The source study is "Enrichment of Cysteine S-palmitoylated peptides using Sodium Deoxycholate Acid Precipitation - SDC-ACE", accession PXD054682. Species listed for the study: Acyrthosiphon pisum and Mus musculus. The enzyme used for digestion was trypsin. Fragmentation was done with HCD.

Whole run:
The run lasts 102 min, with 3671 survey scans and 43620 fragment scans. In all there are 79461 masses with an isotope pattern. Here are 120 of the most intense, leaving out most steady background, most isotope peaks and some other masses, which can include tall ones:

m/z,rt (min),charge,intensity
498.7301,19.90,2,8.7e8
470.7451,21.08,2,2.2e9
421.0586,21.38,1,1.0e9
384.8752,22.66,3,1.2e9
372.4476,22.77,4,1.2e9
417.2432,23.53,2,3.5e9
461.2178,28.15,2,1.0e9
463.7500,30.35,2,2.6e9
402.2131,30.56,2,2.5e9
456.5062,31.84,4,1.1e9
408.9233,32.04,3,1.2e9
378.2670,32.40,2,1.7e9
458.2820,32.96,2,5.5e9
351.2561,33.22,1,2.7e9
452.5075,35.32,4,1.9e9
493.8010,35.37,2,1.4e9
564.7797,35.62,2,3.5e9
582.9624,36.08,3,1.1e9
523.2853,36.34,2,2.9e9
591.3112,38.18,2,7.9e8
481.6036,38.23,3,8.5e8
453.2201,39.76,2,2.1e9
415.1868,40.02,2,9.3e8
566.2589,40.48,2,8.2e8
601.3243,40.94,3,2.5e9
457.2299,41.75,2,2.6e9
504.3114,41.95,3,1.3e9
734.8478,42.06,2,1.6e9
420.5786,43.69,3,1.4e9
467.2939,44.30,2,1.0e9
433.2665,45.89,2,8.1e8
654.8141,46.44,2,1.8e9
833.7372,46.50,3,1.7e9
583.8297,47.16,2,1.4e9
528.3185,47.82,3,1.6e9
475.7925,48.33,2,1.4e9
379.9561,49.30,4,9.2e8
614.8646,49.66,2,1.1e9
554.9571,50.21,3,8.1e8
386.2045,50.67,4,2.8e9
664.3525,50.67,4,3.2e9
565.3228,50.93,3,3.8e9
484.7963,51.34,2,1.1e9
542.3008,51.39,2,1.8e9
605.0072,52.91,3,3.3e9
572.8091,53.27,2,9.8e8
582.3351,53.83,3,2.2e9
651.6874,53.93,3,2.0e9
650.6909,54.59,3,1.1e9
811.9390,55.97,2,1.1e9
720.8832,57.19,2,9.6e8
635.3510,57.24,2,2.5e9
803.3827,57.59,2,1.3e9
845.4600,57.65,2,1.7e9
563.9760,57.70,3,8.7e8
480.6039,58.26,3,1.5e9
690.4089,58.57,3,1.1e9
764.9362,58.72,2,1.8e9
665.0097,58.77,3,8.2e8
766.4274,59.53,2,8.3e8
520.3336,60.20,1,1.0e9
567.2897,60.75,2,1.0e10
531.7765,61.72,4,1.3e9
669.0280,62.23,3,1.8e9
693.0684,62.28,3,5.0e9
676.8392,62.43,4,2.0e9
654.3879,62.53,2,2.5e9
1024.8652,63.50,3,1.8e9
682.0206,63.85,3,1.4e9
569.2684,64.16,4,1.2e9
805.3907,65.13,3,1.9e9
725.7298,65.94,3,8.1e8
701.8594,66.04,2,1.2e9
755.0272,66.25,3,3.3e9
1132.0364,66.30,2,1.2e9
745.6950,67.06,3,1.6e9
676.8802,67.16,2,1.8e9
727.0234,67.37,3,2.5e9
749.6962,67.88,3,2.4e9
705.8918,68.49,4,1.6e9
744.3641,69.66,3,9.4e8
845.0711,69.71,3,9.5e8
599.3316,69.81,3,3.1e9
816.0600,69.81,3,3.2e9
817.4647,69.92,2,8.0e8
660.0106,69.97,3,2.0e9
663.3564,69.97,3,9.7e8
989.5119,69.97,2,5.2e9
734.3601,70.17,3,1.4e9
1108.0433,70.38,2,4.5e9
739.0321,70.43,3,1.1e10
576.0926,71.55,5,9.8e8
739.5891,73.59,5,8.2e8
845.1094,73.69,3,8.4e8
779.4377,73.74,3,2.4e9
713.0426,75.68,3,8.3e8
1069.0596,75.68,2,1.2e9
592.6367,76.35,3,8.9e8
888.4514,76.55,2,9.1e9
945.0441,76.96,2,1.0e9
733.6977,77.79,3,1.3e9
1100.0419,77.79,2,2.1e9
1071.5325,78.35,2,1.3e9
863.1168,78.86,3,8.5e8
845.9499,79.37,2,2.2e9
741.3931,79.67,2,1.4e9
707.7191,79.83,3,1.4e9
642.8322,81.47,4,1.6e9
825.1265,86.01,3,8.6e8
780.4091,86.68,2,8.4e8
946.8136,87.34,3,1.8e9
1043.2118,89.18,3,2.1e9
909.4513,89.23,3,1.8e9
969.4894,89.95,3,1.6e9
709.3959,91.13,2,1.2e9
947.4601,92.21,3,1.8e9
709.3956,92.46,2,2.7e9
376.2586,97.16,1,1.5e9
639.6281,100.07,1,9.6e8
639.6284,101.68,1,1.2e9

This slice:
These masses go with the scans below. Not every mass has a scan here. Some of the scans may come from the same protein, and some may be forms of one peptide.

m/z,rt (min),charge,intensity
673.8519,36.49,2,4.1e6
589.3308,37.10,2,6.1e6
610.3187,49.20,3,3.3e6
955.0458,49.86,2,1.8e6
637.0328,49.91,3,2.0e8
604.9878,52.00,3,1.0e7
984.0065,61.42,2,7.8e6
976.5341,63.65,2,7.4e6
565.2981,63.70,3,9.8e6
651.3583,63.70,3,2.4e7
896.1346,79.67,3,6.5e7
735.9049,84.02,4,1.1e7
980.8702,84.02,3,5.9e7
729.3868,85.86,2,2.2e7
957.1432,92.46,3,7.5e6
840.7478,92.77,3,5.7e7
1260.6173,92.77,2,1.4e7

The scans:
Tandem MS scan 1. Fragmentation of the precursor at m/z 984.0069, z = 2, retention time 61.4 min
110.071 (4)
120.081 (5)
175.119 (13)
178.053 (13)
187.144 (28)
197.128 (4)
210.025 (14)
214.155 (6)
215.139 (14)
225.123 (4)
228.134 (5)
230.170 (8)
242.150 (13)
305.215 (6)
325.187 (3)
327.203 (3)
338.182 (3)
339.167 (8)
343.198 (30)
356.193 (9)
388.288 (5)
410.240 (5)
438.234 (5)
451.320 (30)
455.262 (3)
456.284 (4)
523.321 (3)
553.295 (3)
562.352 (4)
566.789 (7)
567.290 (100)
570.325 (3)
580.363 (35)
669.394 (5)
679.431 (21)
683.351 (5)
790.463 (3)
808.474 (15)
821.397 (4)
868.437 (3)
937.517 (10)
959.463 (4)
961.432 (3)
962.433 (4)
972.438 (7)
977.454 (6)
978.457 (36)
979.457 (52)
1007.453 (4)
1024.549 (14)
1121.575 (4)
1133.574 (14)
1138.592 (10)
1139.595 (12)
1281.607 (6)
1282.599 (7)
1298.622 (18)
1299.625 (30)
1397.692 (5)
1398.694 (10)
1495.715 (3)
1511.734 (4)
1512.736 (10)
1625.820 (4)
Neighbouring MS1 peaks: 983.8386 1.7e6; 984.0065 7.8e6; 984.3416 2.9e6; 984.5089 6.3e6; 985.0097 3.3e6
Annotation: y1 +K[+304.2071] (451.320) | y2 +E (580.363) | y3 +V (679.431) | y4 +E (808.474) | y5 +E (937.517) | y6 +S (1024.549) | y7 +N (1138.592) | y8 +C[+57.0215] (1298.622) | y9 +V (1397.692) | y10 +N (1511.734) | b2 +TI (215.139) | b3 +Q (343.198) | b4 +L (456.284) | b5 +N (570.325) | b6 +V (669.394) | y2-18 (562.352) | y4-18 (790.463) | y7-17 (1121.575) | y8-17 (1281.607) | b2-18 (197.128) | b3-18 (325.187) | b5-17 (553.295) | a2 (187.144) | int LNV (327.203) | int QLN (356.193) | int QLNV (455.262) | whole tag (305.215) | y7+i (1139.595) | y8-17+i (1282.599)
Assignment: TIQLNVC[+57.0215]NSEEVEK[+304.2071] [0.99]

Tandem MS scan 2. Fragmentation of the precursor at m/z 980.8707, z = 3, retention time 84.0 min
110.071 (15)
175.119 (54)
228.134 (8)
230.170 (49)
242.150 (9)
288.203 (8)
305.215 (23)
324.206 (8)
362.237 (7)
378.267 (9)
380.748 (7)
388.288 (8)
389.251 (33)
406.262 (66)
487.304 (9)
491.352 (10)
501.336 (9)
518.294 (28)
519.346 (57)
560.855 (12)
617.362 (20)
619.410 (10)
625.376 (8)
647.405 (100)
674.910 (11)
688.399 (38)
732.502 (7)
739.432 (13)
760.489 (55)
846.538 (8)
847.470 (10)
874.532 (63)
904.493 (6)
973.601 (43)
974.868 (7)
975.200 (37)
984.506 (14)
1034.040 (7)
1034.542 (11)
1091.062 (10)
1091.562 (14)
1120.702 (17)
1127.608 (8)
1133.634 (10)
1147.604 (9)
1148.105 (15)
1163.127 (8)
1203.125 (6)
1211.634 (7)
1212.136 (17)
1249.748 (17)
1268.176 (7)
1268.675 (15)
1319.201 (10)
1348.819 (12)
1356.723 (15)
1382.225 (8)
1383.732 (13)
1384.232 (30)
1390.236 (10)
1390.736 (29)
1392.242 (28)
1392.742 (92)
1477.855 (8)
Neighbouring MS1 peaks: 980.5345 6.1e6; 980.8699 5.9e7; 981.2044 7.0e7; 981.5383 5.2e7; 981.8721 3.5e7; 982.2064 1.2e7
Annotation: y1 +R (175.119) | y2 +I (288.203) | y3 +T (389.251) | y4 +E (518.294) | y5 +V (617.362) | y6 +A (688.399) | y7 +K[+304.2071] (1120.702) | y7(2+) (560.855) | y8 +E (1249.748) | y8(2+) (625.376) | y9 +V (1348.819) | y9(2+) (674.910) | y10 +E (1477.855) | y10(2+) (739.432) | y12(2+) +SE (847.470) | y13(2+) +N (904.493) | y14(2+) +C[+57.0215] (984.506) | y15(2+) +V (1034.040) | y16(2+) +N (1091.062) | y17(2+) +L (1147.604) | y18(2+) +Q (1211.634) | y19(2+) +I (1268.176) | b1 +[+304.2071]-T (406.262) | b2 +I (519.346) | b3 +Q (647.405) | b4 +L (760.489) | b5 +N (874.532) | b6 +V (973.601) | b7 +C[+57.0215] (1133.634) | y18-17(2+) (1203.125) | b2-18 (501.336) | a1 (378.267) | a2 (491.352) | a3 (619.410) | a5 (846.538) | precursor-18(3+) (974.868) | precursor-17(3+) (975.200) | int LN (228.134) | int IQ (242.150) | whole tag (305.215) | y15(2+)+i (1034.542) | y16(2+)+i (1091.562) | y17(2+)+i (1148.105) | y18(2+)+i (1212.136) | y19(2+)+i (1268.675)
Assignment: [+304.2071]-TIQLNVC[+57.0215]NSEEVEK[+304.2071]AVETIR [0.99]

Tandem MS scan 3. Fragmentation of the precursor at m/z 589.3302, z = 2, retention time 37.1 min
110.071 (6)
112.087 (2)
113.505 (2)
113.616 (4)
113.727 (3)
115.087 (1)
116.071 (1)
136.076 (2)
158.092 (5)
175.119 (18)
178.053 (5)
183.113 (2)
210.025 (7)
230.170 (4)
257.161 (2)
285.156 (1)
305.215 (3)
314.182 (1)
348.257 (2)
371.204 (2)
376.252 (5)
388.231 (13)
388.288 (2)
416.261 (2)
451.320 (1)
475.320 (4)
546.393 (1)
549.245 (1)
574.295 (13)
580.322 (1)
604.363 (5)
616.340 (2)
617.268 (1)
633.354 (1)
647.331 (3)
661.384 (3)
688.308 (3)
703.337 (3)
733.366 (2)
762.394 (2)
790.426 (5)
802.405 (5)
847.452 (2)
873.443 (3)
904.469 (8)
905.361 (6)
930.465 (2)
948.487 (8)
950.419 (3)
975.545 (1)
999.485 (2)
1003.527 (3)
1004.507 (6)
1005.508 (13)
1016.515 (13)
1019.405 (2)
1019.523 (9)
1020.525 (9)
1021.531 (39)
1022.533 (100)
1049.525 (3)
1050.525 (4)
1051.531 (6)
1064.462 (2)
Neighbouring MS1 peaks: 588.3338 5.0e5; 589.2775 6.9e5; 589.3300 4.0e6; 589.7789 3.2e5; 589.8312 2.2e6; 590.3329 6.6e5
Annotation: y1 +R (175.119) | y4 +GGV (388.231) | y6 +GE (574.295) | y7 +E (703.337) | y8 +V (802.405) | b1 +[+304.2071]-A (376.252) | b2 +V (475.320) | b3 +E (604.363) | b4 +G (661.384) | b5 +E (790.426) | b6 +G (847.452) | b7 +G (904.469) | y1-17 (158.092) | y2-17 (257.161) | y3-17 (314.182) | y4-17 (371.204) | a1 (348.257) | precursor-18(2+) (580.322) | imm(R-17) (112.087) | whole tag (305.215)
Assignment: [+304.2071]-AVEGEGGVR [0.99]

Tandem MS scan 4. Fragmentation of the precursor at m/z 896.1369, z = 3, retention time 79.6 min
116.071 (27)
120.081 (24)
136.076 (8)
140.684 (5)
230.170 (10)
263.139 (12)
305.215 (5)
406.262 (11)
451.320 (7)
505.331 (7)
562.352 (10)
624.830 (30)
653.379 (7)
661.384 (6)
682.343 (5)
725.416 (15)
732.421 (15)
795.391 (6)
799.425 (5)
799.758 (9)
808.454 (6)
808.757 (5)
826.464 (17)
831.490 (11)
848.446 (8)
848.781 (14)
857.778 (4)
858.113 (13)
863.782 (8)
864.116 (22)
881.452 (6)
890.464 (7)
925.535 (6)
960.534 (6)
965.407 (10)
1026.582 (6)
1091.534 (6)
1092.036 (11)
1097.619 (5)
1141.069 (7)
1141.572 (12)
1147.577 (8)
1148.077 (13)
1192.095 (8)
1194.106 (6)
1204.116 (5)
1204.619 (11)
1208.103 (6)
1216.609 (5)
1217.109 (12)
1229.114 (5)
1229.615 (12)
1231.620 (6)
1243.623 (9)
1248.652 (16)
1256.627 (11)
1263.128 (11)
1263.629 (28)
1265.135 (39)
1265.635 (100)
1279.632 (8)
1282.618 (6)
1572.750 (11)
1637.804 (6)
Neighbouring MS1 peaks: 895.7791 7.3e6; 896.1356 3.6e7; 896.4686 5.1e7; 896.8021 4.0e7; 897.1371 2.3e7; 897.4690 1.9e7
Annotation: y1 +P (116.071) | y2 +F (263.139) | y10 (1248.652) | y10(2+) (624.830) | y11(2+) +D (682.343) | y13(2+) +PE (795.391) | y19(2+) (1091.534) | y20(2+) +V (1141.069) | b1 +[+304.2071]-T (406.262) | b2 +V (505.331) | b3 +G (562.352) | b4 +Y (725.416) | b5 +T (826.464) | b6 +V (925.535) | b7 +T (1026.582) | b8 +A (1097.619) | b13(2+) (848.446) | y10-17 (1231.620) | y13-17 (1572.750) | b5-18 (808.454) | b18-17(2+) (1147.577) | b19-17(2+) (1204.116) | precursor-17(3+) (890.464) | imm(F) (120.081) | imm(Y) (136.076) | whole tag (305.215) | y19(2+)+i (1092.036) | y20(2+)+i (1141.572) | b18-17(2+)+i (1148.077) | b19-17(2+)+i (1204.619)
Assignment: [+304.2071]-TVGYTVTAPEDTRRIC[+57.0215]EGLFP [0.99]

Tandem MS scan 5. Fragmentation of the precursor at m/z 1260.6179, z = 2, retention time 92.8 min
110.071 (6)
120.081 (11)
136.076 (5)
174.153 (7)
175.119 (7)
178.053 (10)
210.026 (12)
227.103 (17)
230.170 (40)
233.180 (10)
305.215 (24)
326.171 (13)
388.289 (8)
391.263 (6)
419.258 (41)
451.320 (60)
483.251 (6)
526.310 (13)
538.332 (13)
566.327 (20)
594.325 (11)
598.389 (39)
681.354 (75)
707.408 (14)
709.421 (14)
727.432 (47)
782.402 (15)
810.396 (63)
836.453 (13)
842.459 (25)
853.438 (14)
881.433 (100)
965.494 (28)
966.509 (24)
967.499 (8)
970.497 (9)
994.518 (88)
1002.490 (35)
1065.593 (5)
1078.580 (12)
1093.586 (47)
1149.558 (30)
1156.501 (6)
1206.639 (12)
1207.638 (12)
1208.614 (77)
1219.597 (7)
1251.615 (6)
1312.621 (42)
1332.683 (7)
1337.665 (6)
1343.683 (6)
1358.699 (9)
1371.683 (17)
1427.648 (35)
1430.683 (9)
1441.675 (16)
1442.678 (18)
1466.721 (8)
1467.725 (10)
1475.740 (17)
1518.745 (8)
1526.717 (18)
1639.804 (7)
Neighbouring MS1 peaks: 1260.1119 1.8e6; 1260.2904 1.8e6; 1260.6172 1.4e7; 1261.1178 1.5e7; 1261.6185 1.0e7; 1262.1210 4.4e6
Annotation: y1 +K[+304.2071] (451.320) | y2 +F (598.389) | y3 +E (727.432) | y4 +D (842.459) | y5 +C[+57.0215] (1002.490) | y6 +F (1149.558) | y7 +Y (1312.621) | y8 +D (1427.648) | y9 +V (1526.717) | y10 +L (1639.804) | b1 +[+304.2071]-N (419.258) | b2 +F (566.327) | b3 +D (681.354) | b4 +E (810.396) | b5 +A (881.433) | b6 +L (994.518) | b7 +V (1093.586) | b8 +D (1208.614) | b9 +Y (1371.683) | b10 +F (1518.745) | y3-18 (709.421) | a1 (391.263) | a2 (538.332) | a4 (782.402) | a5 (853.438) | a7 (1065.593) | a9 (1343.683) | precursor-18(2+) (1251.615) | imm(F) (120.081) | imm(Y) (136.076) | whole tag (305.215)
Assignment: [+304.2071]-NFDEALVDYFC[+57.0215]DEFK[+304.2071] [0.99]

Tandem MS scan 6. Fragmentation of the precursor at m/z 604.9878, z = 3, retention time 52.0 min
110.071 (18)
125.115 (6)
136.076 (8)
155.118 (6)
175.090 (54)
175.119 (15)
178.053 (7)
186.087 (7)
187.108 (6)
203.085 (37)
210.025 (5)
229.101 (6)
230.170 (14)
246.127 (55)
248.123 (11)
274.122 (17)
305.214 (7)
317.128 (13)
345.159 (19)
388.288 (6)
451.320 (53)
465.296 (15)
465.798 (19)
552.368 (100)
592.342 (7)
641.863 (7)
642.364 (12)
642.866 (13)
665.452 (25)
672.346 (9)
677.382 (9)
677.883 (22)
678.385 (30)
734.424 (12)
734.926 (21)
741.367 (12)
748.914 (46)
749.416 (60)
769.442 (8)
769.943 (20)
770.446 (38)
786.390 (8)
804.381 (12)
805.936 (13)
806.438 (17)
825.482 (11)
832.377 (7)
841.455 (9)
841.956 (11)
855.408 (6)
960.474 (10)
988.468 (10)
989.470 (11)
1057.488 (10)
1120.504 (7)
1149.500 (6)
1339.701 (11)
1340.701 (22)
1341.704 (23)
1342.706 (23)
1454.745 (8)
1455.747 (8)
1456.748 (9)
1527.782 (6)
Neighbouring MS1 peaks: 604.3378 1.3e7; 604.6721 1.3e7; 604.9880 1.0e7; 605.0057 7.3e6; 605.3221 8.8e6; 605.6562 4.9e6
Annotation: y1 +K[+304.2071] (451.320) | y2 +T (552.368) | y3 +I (665.452) | y4 +C[+57.0215] (825.482) | y10(2+) (748.914) | y11(2+) +N (805.936) | y12(2+) +A (841.455) | b2 +MA (203.085) | b3 +N (317.128) | b9 (988.468) | a2 (175.090) | a9 (960.474) | int PARSPY (672.346) | imm(Y) (136.076) | whole tag (305.214) | y10(2+)+i (749.416) | y11(2+)+i (806.438) | y12(2+)+i (841.956) | b9+i (989.470)
Assignment: MANPARSPYC[+57.0215]ITK[+304.2071] [0.99]

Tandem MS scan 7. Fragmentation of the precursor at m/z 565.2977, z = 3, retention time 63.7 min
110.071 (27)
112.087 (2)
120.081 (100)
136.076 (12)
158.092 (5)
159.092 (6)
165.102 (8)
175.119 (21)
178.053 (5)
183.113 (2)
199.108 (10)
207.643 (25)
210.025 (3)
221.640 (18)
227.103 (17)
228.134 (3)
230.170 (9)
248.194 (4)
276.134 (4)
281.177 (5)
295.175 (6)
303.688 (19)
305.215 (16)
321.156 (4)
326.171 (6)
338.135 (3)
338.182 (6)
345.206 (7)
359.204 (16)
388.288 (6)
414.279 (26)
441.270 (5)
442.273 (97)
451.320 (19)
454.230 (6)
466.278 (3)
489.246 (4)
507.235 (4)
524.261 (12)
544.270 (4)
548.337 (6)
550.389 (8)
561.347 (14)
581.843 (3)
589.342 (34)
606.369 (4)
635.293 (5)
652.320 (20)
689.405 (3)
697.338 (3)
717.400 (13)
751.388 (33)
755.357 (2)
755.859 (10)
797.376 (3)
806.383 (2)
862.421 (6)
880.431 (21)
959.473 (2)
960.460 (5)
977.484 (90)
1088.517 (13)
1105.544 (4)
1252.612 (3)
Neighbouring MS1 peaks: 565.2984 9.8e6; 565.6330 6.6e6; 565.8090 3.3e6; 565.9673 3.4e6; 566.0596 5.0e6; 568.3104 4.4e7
Annotation: y1 +R (175.119) | y2 +Y (338.182) | y3 +W (524.261) | y4 +Q (652.320) | y5 +V (751.388) | y6 +E (880.431) | y7 +P (977.484) | y7(2+) (489.246) | y8 +Q (1105.544) | y9 +F (1252.612) | b1 +[+304.2071]-H (442.273) | b1(2+) (221.640) | b2 +F (589.342) | b2(2+) (295.175) | b3 +Q (717.400) | b3(2+) (359.204) | y1-17 (158.092) | y2-17 (321.156) | y3-17 (507.235) | y4-17 (635.293) | y6-18 (862.421) | y7-18 (959.473) | y7-17 (960.460) | y8-17 (1088.517) | y8-18(2+) (544.270) | a1 (414.279) | a2 (561.347) | a3 (689.405) | int PE-28 (199.108) | int PE (227.103) | int VQ (228.134) | int FQ (276.134) | int PEV (326.171) | int QPEV (454.230) | imm(H) (110.071) | imm(R-17) (112.087) | imm(F) (120.081) | imm(Y) (136.076) | imm(W) (159.092) | whole tag (305.215)
Assignment: [+304.2071]-HFQPEVQWYR [0.99]

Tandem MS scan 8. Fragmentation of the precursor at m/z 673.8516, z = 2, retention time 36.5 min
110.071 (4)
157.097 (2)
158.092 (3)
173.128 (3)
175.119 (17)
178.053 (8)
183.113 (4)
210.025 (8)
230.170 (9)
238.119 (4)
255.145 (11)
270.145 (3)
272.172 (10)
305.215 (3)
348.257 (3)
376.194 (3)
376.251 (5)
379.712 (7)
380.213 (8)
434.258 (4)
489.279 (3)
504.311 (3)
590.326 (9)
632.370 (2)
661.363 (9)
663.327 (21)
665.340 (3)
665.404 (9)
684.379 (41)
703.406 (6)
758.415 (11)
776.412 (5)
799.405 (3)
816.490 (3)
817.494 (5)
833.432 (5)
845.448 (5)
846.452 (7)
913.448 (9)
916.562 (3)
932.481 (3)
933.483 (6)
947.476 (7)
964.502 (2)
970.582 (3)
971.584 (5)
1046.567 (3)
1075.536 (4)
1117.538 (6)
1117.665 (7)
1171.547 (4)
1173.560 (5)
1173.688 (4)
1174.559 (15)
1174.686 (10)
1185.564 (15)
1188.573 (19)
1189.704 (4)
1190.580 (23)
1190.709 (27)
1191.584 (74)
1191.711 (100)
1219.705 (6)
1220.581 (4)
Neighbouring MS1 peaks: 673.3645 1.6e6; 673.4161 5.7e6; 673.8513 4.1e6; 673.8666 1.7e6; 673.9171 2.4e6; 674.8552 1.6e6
Annotation: y1 +R (175.119) | y2 +P (272.172) | y6 (684.379) | y7 +D (799.405) | y8 +N (913.448) | b1 +[+304.2071]-E (434.258) | b3 +ND (663.327) | b4 +L (776.412) | b5 +G (833.432) | b6 +N (947.476) | b7 +Q (1075.536) | y1-17 (158.092) | y2-17 (255.145) | precursor-17(2+) (665.340) | whole tag (305.215)
Assignment: [+304.2071]-ENDLGNQPR [0.99]

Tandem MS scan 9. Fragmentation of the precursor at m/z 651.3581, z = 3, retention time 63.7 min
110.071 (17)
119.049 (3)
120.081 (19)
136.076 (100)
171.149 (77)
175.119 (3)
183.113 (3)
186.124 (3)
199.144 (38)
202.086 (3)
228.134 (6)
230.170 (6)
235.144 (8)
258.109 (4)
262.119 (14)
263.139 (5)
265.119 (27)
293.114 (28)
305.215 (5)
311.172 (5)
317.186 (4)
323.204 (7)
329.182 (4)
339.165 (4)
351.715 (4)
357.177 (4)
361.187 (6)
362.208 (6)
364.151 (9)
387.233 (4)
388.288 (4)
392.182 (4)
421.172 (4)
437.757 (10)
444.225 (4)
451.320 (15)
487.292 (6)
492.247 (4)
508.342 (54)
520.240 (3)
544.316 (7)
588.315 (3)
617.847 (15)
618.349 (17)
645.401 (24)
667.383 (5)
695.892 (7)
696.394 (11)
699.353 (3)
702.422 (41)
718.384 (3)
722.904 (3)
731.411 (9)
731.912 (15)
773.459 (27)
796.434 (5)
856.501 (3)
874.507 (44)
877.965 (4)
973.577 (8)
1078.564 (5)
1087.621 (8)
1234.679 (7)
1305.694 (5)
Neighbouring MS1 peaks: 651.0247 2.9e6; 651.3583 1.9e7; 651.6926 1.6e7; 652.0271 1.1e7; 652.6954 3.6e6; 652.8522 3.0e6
Annotation: y1 +K[+304.2071] (451.320) | y2 +G (508.342) | y3 +H (645.401) | y3(2+) (323.204) | y4 +G (702.422) | y4(2+) (351.715) | y5 +A (773.459) | y5(2+) (387.233) | y6 +T (874.507) | y6(2+) (437.757) | y7 +V (973.577) | y7(2+) (487.292) | y8 +N (1087.621) | y8(2+) (544.316) | y9 +F (1234.679) | y9(2+) (617.847) | y10(2+) +V (667.383) | y11(2+) +G (695.892) | y12(2+) +A (731.411) | b2 +VV (199.144) | b3 +Y (362.208) | b7 (718.384) | b10 +FNV (1078.564) | y6-18 (856.501) | y12-17(2+) (722.904) | a2 (171.149) | int AGV (228.134) | int VY-28 (235.144) | int EAG (258.109) | int FN (262.119) | int VY (263.139) | int YE-28 (265.119) | int YE (293.114) | int VTAG (329.182) | int EAGV (357.177) | int VFN (361.187) | int YEA (364.151) | int VYE (392.182) | int YEAG (421.172) | imm(H) (110.071) | imm(F) (120.081) | imm(Y) (136.076) | whole tag (305.215) | y9(2+)+i (618.349) | y11(2+)+i (696.394) | y12(2+)+i (731.912)
Assignment: VVYEAGVFNVTAGHGK[+304.2071] [0.99]

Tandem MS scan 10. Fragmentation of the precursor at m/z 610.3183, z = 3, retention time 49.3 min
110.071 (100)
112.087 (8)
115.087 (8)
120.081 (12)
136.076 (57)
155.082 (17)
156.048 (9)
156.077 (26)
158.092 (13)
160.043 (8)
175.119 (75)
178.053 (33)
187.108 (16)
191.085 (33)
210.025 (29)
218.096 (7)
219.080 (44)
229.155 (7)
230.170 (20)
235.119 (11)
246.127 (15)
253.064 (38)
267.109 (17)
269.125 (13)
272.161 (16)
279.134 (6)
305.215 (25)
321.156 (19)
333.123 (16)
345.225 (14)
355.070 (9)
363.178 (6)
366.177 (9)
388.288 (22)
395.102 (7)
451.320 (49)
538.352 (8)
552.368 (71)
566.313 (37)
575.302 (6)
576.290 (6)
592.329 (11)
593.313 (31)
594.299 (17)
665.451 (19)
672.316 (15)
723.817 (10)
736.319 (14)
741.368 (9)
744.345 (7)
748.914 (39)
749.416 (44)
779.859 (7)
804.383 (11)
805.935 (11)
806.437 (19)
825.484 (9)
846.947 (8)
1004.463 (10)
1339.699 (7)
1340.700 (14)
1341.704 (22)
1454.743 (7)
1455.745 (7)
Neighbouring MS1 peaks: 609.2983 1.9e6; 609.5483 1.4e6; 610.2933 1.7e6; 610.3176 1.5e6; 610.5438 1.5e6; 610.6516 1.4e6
Relative to scan 6, the neutral mass is about 15.99 Da heavier. Shared peaks include scan 6's y1, y2, y3, y4, y10(2+) and y11(2+). Shifted by that mass: scan 6's b2 to 219.080, b3 to 333.123, b9 to 1004.463.
Annotation: y1 +K[+304.2071] (451.320) | y2 +T (552.368) | y3 +I (665.451) | y4 +C[+57.0215] (825.484) | y10(2+) (748.914) | y11(2+) +N (805.935) | b2 +M[+15.9949]A (219.080) | b3 +N (333.123) | b7 (744.345) | b9 +PY (1004.463) | b2-64 (155.082) | b3-64 (269.125) | b4-64 (366.177) | b6-64 (593.313) | a2 (191.085) | imm(R-17) (112.087) | imm(Y) (136.076) | whole tag (305.215) | y10(2+)+i (749.416) | y11(2+)+i (806.437)
Assignment: M[+15.9949]ANPARSPYC[+57.0215]ITK[+304.2071] [0.99]

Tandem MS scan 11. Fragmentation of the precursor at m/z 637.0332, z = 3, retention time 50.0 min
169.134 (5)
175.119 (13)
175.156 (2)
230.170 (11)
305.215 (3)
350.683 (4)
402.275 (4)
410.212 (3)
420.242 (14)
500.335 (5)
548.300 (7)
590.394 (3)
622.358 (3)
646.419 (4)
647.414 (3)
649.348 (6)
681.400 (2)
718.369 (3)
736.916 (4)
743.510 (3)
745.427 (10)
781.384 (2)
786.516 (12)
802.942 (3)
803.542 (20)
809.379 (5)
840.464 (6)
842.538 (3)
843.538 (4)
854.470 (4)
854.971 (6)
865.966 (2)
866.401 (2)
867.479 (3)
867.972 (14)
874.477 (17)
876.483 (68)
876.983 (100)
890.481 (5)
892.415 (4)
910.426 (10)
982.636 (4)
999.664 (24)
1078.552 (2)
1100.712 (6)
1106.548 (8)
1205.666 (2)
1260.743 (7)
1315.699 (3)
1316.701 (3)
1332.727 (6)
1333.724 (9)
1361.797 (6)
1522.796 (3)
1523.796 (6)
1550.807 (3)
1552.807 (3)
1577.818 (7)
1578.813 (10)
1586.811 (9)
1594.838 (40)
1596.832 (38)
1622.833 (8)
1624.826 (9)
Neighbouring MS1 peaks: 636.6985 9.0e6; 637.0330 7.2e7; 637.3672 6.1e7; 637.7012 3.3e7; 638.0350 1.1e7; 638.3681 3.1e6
Annotation: y1 +R (175.119) | y4 +PVK[+304.2071] (803.542) | y4(2+) (402.275) | y6 +PV (999.664) | y6(2+) (500.335) | y7 +T (1100.712) | y8 +C[+57.0215] (1260.743) | y9 +T (1361.797) | y9(2+) (681.400) | y10(2+) +Q (745.427) | b1 +[+304.2071]-D (420.242) | b2 +Q (548.300) | b3 +T (649.348) | b4 +C[+57.0215] (809.379) | b5 +T (910.426) | b7 +PV (1106.548) | y2-17 (590.394) | y4-17 (786.516) | y6-17 (982.636) | y8-17(2+) (622.358) | y10-17(2+) (736.916) | b5-18 (892.415) | a4 (781.384) | a7 (1078.552) | whole tag (305.215)
Assignment: [+304.2071]-DQTC[+57.0215]TPVPVK[+304.2071]R [0.99]

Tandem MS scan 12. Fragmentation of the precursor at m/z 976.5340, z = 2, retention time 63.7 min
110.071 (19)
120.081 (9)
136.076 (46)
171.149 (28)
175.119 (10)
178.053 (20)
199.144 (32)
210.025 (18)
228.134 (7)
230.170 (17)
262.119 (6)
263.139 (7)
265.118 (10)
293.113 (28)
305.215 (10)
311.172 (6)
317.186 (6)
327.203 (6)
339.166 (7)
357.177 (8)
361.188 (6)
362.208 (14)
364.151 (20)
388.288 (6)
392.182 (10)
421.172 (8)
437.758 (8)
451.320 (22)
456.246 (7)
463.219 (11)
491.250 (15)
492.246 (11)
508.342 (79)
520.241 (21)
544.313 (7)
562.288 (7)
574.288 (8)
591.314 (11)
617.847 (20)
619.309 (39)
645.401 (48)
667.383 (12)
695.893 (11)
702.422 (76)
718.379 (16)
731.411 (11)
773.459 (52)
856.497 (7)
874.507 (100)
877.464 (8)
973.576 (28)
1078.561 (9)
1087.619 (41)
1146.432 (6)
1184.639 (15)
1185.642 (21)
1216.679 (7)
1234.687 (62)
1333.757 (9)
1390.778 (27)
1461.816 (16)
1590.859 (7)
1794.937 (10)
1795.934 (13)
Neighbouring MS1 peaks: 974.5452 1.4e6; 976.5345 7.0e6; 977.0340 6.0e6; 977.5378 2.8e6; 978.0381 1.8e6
Same neutral mass as scan 9, at another charge and at about the same time. The peaks in common include that scan's y7, y8, y8(2+), y9, y9(2+), y10(2+), y11(2+) and y12(2+).
Annotation: y1 +K[+304.2071] (451.320) | y2 +G (508.342) | y3 +H (645.401) | y4 +G (702.422) | y5 +A (773.459) | y6 +T (874.507) | y7 +V (973.576) | y8 +N (1087.619) | y8(2+) (544.313) | y9 +F (1234.687) | y9(2+) (617.847) | y10 +V (1333.757) | y10(2+) (667.383) | y11 +G (1390.778) | y11(2+) (695.893) | y12 +A (1461.816) | y12(2+) (731.411) | y13 +E (1590.859) | y14(2+) +Y (877.464) | b2 +VV (199.144) | b3 +Y (362.208) | b4 +E (491.250) | b5 +A (562.288) | b6 +G (619.309) | b7 +V (718.379) | b10 +FNV (1078.561) | y6-18 (856.497) | y9-18 (1216.679) | a2 (171.149) | a6 (591.314) | int AGV (228.134) | int FN (262.119) | int VY (263.139) | int YE-28 (265.118) | int YE (293.113) | int EAGV (357.177) | int VFN (361.188) | int YEA (364.151) | int VYE (392.182) | int YEAG (421.172) | int VYEA (463.219) | imm(H) (110.071) | imm(F) (120.081) | imm(Y) (136.076) | whole tag (305.215)
Assignment: VVYEAGVFNVTAGHGK[+304.2071] [0.99]

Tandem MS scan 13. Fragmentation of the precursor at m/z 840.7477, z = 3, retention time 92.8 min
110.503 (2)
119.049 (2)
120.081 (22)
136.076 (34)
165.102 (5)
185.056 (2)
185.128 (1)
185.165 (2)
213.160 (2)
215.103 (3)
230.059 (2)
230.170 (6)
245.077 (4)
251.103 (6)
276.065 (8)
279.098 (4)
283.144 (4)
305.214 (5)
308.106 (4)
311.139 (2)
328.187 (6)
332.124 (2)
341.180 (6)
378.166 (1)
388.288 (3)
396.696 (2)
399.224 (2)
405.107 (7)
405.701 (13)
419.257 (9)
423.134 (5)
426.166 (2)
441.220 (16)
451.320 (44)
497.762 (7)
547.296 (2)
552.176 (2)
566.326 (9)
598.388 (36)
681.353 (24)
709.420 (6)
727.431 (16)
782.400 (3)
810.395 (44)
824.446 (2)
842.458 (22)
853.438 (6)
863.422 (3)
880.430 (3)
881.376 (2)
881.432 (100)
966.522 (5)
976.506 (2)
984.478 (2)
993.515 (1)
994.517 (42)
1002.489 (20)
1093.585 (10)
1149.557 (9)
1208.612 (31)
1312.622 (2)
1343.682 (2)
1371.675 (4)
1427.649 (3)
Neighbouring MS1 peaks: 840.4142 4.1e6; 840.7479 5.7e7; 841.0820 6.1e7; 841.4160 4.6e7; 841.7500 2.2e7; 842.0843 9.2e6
The same neutral mass as scan 5, at another charge and at about the same time. Shared peaks include that scan's y1, y2, y3, y4, y5, y6, y7 and y8.
Annotation: y1 +K[+304.2071] (451.320) | y2 +F (598.388) | y3 +E (727.431) | y4 +D (842.458) | y5 +C[+57.0215] (1002.489) | y6 +F (1149.557) | y7 +Y (1312.622) | y8 +D (1427.649) | b1 +[+304.2071]-N (419.257) | b2 +F (566.326) | b3 +D (681.353) | b4 +E (810.395) | b5 +A (881.432) | b6 +L (994.517) | b7 +V (1093.585) | b8 +D (1208.612) | b9 +Y (1371.675) | y3-18 (709.420) | y4-18 (824.446) | y5-18 (984.478) | b5-18 (863.422) | b6-18 (976.506) | a4 (782.400) | a5 (853.438) | a6 (966.522) | a9 (1343.682) | int AL (185.128) | int LV-28 (185.165) | int LV (213.160) | int VD (215.103) | int DE (245.077) | int DY-28 (251.103) | int C[+57.0215]D (276.065) | int DY (279.098) | int YF-28 (283.144) | int FC[+57.0215] (308.106) | int YF (311.139) | int LVD (328.187) | int VDY (378.166) | int ALVD (399.224) | int C[+57.0215]DE (405.107) | int FC[+57.0215]D (423.134) | int DYF (426.166) | int FC[+57.0215]DE (552.176) | imm(F) (120.081) | imm(Y) (136.076) | whole tag (305.214)
Assignment: [+304.2071]-NFDEALVDYFC[+57.0215]DEFK[+304.2071] [0.99]

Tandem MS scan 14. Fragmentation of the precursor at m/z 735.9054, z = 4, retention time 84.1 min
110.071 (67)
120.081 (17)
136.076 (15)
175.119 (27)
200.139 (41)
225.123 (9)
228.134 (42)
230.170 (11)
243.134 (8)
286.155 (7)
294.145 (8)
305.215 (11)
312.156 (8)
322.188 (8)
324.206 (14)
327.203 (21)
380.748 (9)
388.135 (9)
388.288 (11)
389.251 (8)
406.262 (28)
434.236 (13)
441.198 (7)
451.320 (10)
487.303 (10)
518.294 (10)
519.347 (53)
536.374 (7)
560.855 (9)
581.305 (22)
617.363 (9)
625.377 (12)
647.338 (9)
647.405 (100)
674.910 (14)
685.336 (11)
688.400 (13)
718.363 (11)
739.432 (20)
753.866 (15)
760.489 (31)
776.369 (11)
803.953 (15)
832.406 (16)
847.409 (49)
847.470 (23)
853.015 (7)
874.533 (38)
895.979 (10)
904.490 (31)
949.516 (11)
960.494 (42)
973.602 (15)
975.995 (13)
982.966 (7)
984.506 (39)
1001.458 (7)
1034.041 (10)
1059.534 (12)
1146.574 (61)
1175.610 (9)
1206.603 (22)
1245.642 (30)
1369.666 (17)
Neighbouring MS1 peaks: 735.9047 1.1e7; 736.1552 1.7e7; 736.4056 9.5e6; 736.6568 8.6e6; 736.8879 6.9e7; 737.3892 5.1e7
The same neutral mass as scan 2, in a different charge state and at about the same time. Recurring here: scan 2's y7(2+), y8(2+), y9(2+), y10(2+), y12(2+), y13(2+), y14(2+) and y15(2+).
Annotation: y1 +R (175.119) | y3 +TI (389.251) | y4 +E (518.294) | y5 +V (617.363) | y6 +A (688.400) | y7(2+) +K[+304.2071] (560.855) | y8(2+) +E (625.377) | y9(2+) +V (674.910) | y10(2+) +E (739.432) | y11(2+) +E (803.953) | y12(2+) +S (847.470) | y13(2+) +N (904.490) | y14(2+) +C[+57.0215] (984.506) | y15(2+) +V (1034.041) | b1 +[+304.2071]-T (406.262) | b2 +I (519.347) | b3 +Q (647.405) | b4 +L (760.489) | b5 +N (874.533) | b6 +V (973.602) | y13-17(2+) (895.979) | y14-17(2+) (975.995) | int LN-28 (200.139) | int LN (228.134) | int LNV (327.203) | whole tag (305.215)
Assignment: [+304.2071]-TIQLNVC[+57.0215]NSEEVEK[+304.2071]AVETIR [0.99]

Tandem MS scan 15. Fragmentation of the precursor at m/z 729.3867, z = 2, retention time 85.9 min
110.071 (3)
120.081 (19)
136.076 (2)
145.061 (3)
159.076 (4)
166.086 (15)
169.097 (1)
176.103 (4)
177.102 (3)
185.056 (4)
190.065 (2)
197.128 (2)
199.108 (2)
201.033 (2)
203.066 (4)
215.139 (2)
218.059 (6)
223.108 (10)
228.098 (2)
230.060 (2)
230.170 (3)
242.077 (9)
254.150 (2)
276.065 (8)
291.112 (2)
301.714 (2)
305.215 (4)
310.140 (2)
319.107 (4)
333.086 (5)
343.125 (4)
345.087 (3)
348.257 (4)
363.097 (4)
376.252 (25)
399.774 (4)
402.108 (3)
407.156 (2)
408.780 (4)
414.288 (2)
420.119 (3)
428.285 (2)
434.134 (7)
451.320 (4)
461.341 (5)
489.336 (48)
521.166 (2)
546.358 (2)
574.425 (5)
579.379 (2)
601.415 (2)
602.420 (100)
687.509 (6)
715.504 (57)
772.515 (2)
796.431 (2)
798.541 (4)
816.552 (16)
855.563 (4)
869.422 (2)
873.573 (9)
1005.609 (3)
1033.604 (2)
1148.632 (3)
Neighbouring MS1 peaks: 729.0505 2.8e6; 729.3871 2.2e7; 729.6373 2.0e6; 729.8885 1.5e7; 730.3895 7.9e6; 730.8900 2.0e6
Annotation: y1 +F (166.086) | y2 +G (223.108) | y3 +S (310.140) | b1 +[+304.2071]-A (376.252) | b2 +I (489.336) | b3 +L (602.420) | b4 +I (715.504) | b5 +T (816.552) | b6 +G (873.573) | b7 +C[+57.0215] (1033.604) | b8 +D (1148.632) | y4-18 (407.156) | b5-18 (798.541) | b6-18 (855.563) | a1 (348.257) | a2 (461.341) | a3 (574.425) | a4 (687.509) | a7 (1005.609) | int SG (145.061) | int TG (159.076) | int DS-18 (185.056) | int GC[+57.0215]-28 (190.065) | int IT-18 (197.128) | int DS (203.066) | int IT (215.139) | int GC[+57.0215] (218.059) | int C[+57.0215]D (276.065) | int TGC[+57.0215] (319.107) | int GC[+57.0215]D (333.086) | int C[+57.0215]DS-18 (345.087) | int C[+57.0215]DS (363.097) | int GC[+57.0215]DS (420.119) | int TGC[+57.0215]D (434.134) | imm(F) (120.081) | whole tag (305.215)
Assignment: [+304.2071]-AILITGC[+57.0215]DSGF [0.99]

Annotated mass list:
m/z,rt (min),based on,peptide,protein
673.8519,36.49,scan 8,[+304.2071]-ENDLGNQPR,Tmem67
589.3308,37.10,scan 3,[+304.2071]-AVEGEGGVR,Tmem67
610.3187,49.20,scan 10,M[+15.9949]ANPARSPYC[+57.0215]ITK[+304.2071],Bdh1
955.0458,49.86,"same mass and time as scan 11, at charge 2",[+304.2071]-DQTC[+57.0215]TPVPVK[+304.2071]R,Dpys
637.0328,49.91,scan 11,[+304.2071]-DQTC[+57.0215]TPVPVK[+304.2071]R,Dpys
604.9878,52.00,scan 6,MANPARSPYC[+57.0215]ITK[+304.2071],Bdh1
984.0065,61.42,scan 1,TIQLNVC[+57.0215]NSEEVEK[+304.2071],Bdh1
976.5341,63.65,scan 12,VVYEAGVFNVTAGHGK[+304.2071],Dpys
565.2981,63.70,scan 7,[+304.2071]-HFQPEVQWYR,Myom1
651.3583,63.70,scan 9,VVYEAGVFNVTAGHGK[+304.2071],Dpys
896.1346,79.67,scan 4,[+304.2071]-TVGYTVTAPEDTRRIC[+57.0215]EGLFP,Pmm2
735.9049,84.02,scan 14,[+304.2071]-TIQLNVC[+57.0215]NSEEVEK[+304.2071]AVETIR,Bdh1
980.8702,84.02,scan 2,[+304.2071]-TIQLNVC[+57.0215]NSEEVEK[+304.2071]AVETIR,Bdh1
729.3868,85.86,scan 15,[+304.2071]-AILITGC[+57.0215]DSGF,Bdh1
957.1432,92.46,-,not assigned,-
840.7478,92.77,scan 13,[+304.2071]-NFDEALVDYFC[+57.0215]DEFK[+304.2071],Hspa4l
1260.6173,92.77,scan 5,[+304.2071]-NFDEALVDYFC[+57.0215]DEFK[+304.2071],Hspa4l

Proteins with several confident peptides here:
- Scans 1, 2, 6, 10, 14 and 15: 4 peptides of D-beta-hydroxybutyrate dehydrogenase, mitochondrial (Bdh1, Q80XN0). These scans cover residues 57-67, 109-128 and 200-212 of its 343 residues.
- Scans 3 and 8: 2 peptides of Meckelin (Tmem67, Q8BR76). These scans cover residues 449-457 and 648-656 of its 992 residues.
- Scans 9, 11 and 12: 2 peptides of Dihydropyrimidinase (Dpys, Q9EQF5). These scans cover residues 446-461 and 480-490 of its 519 residues.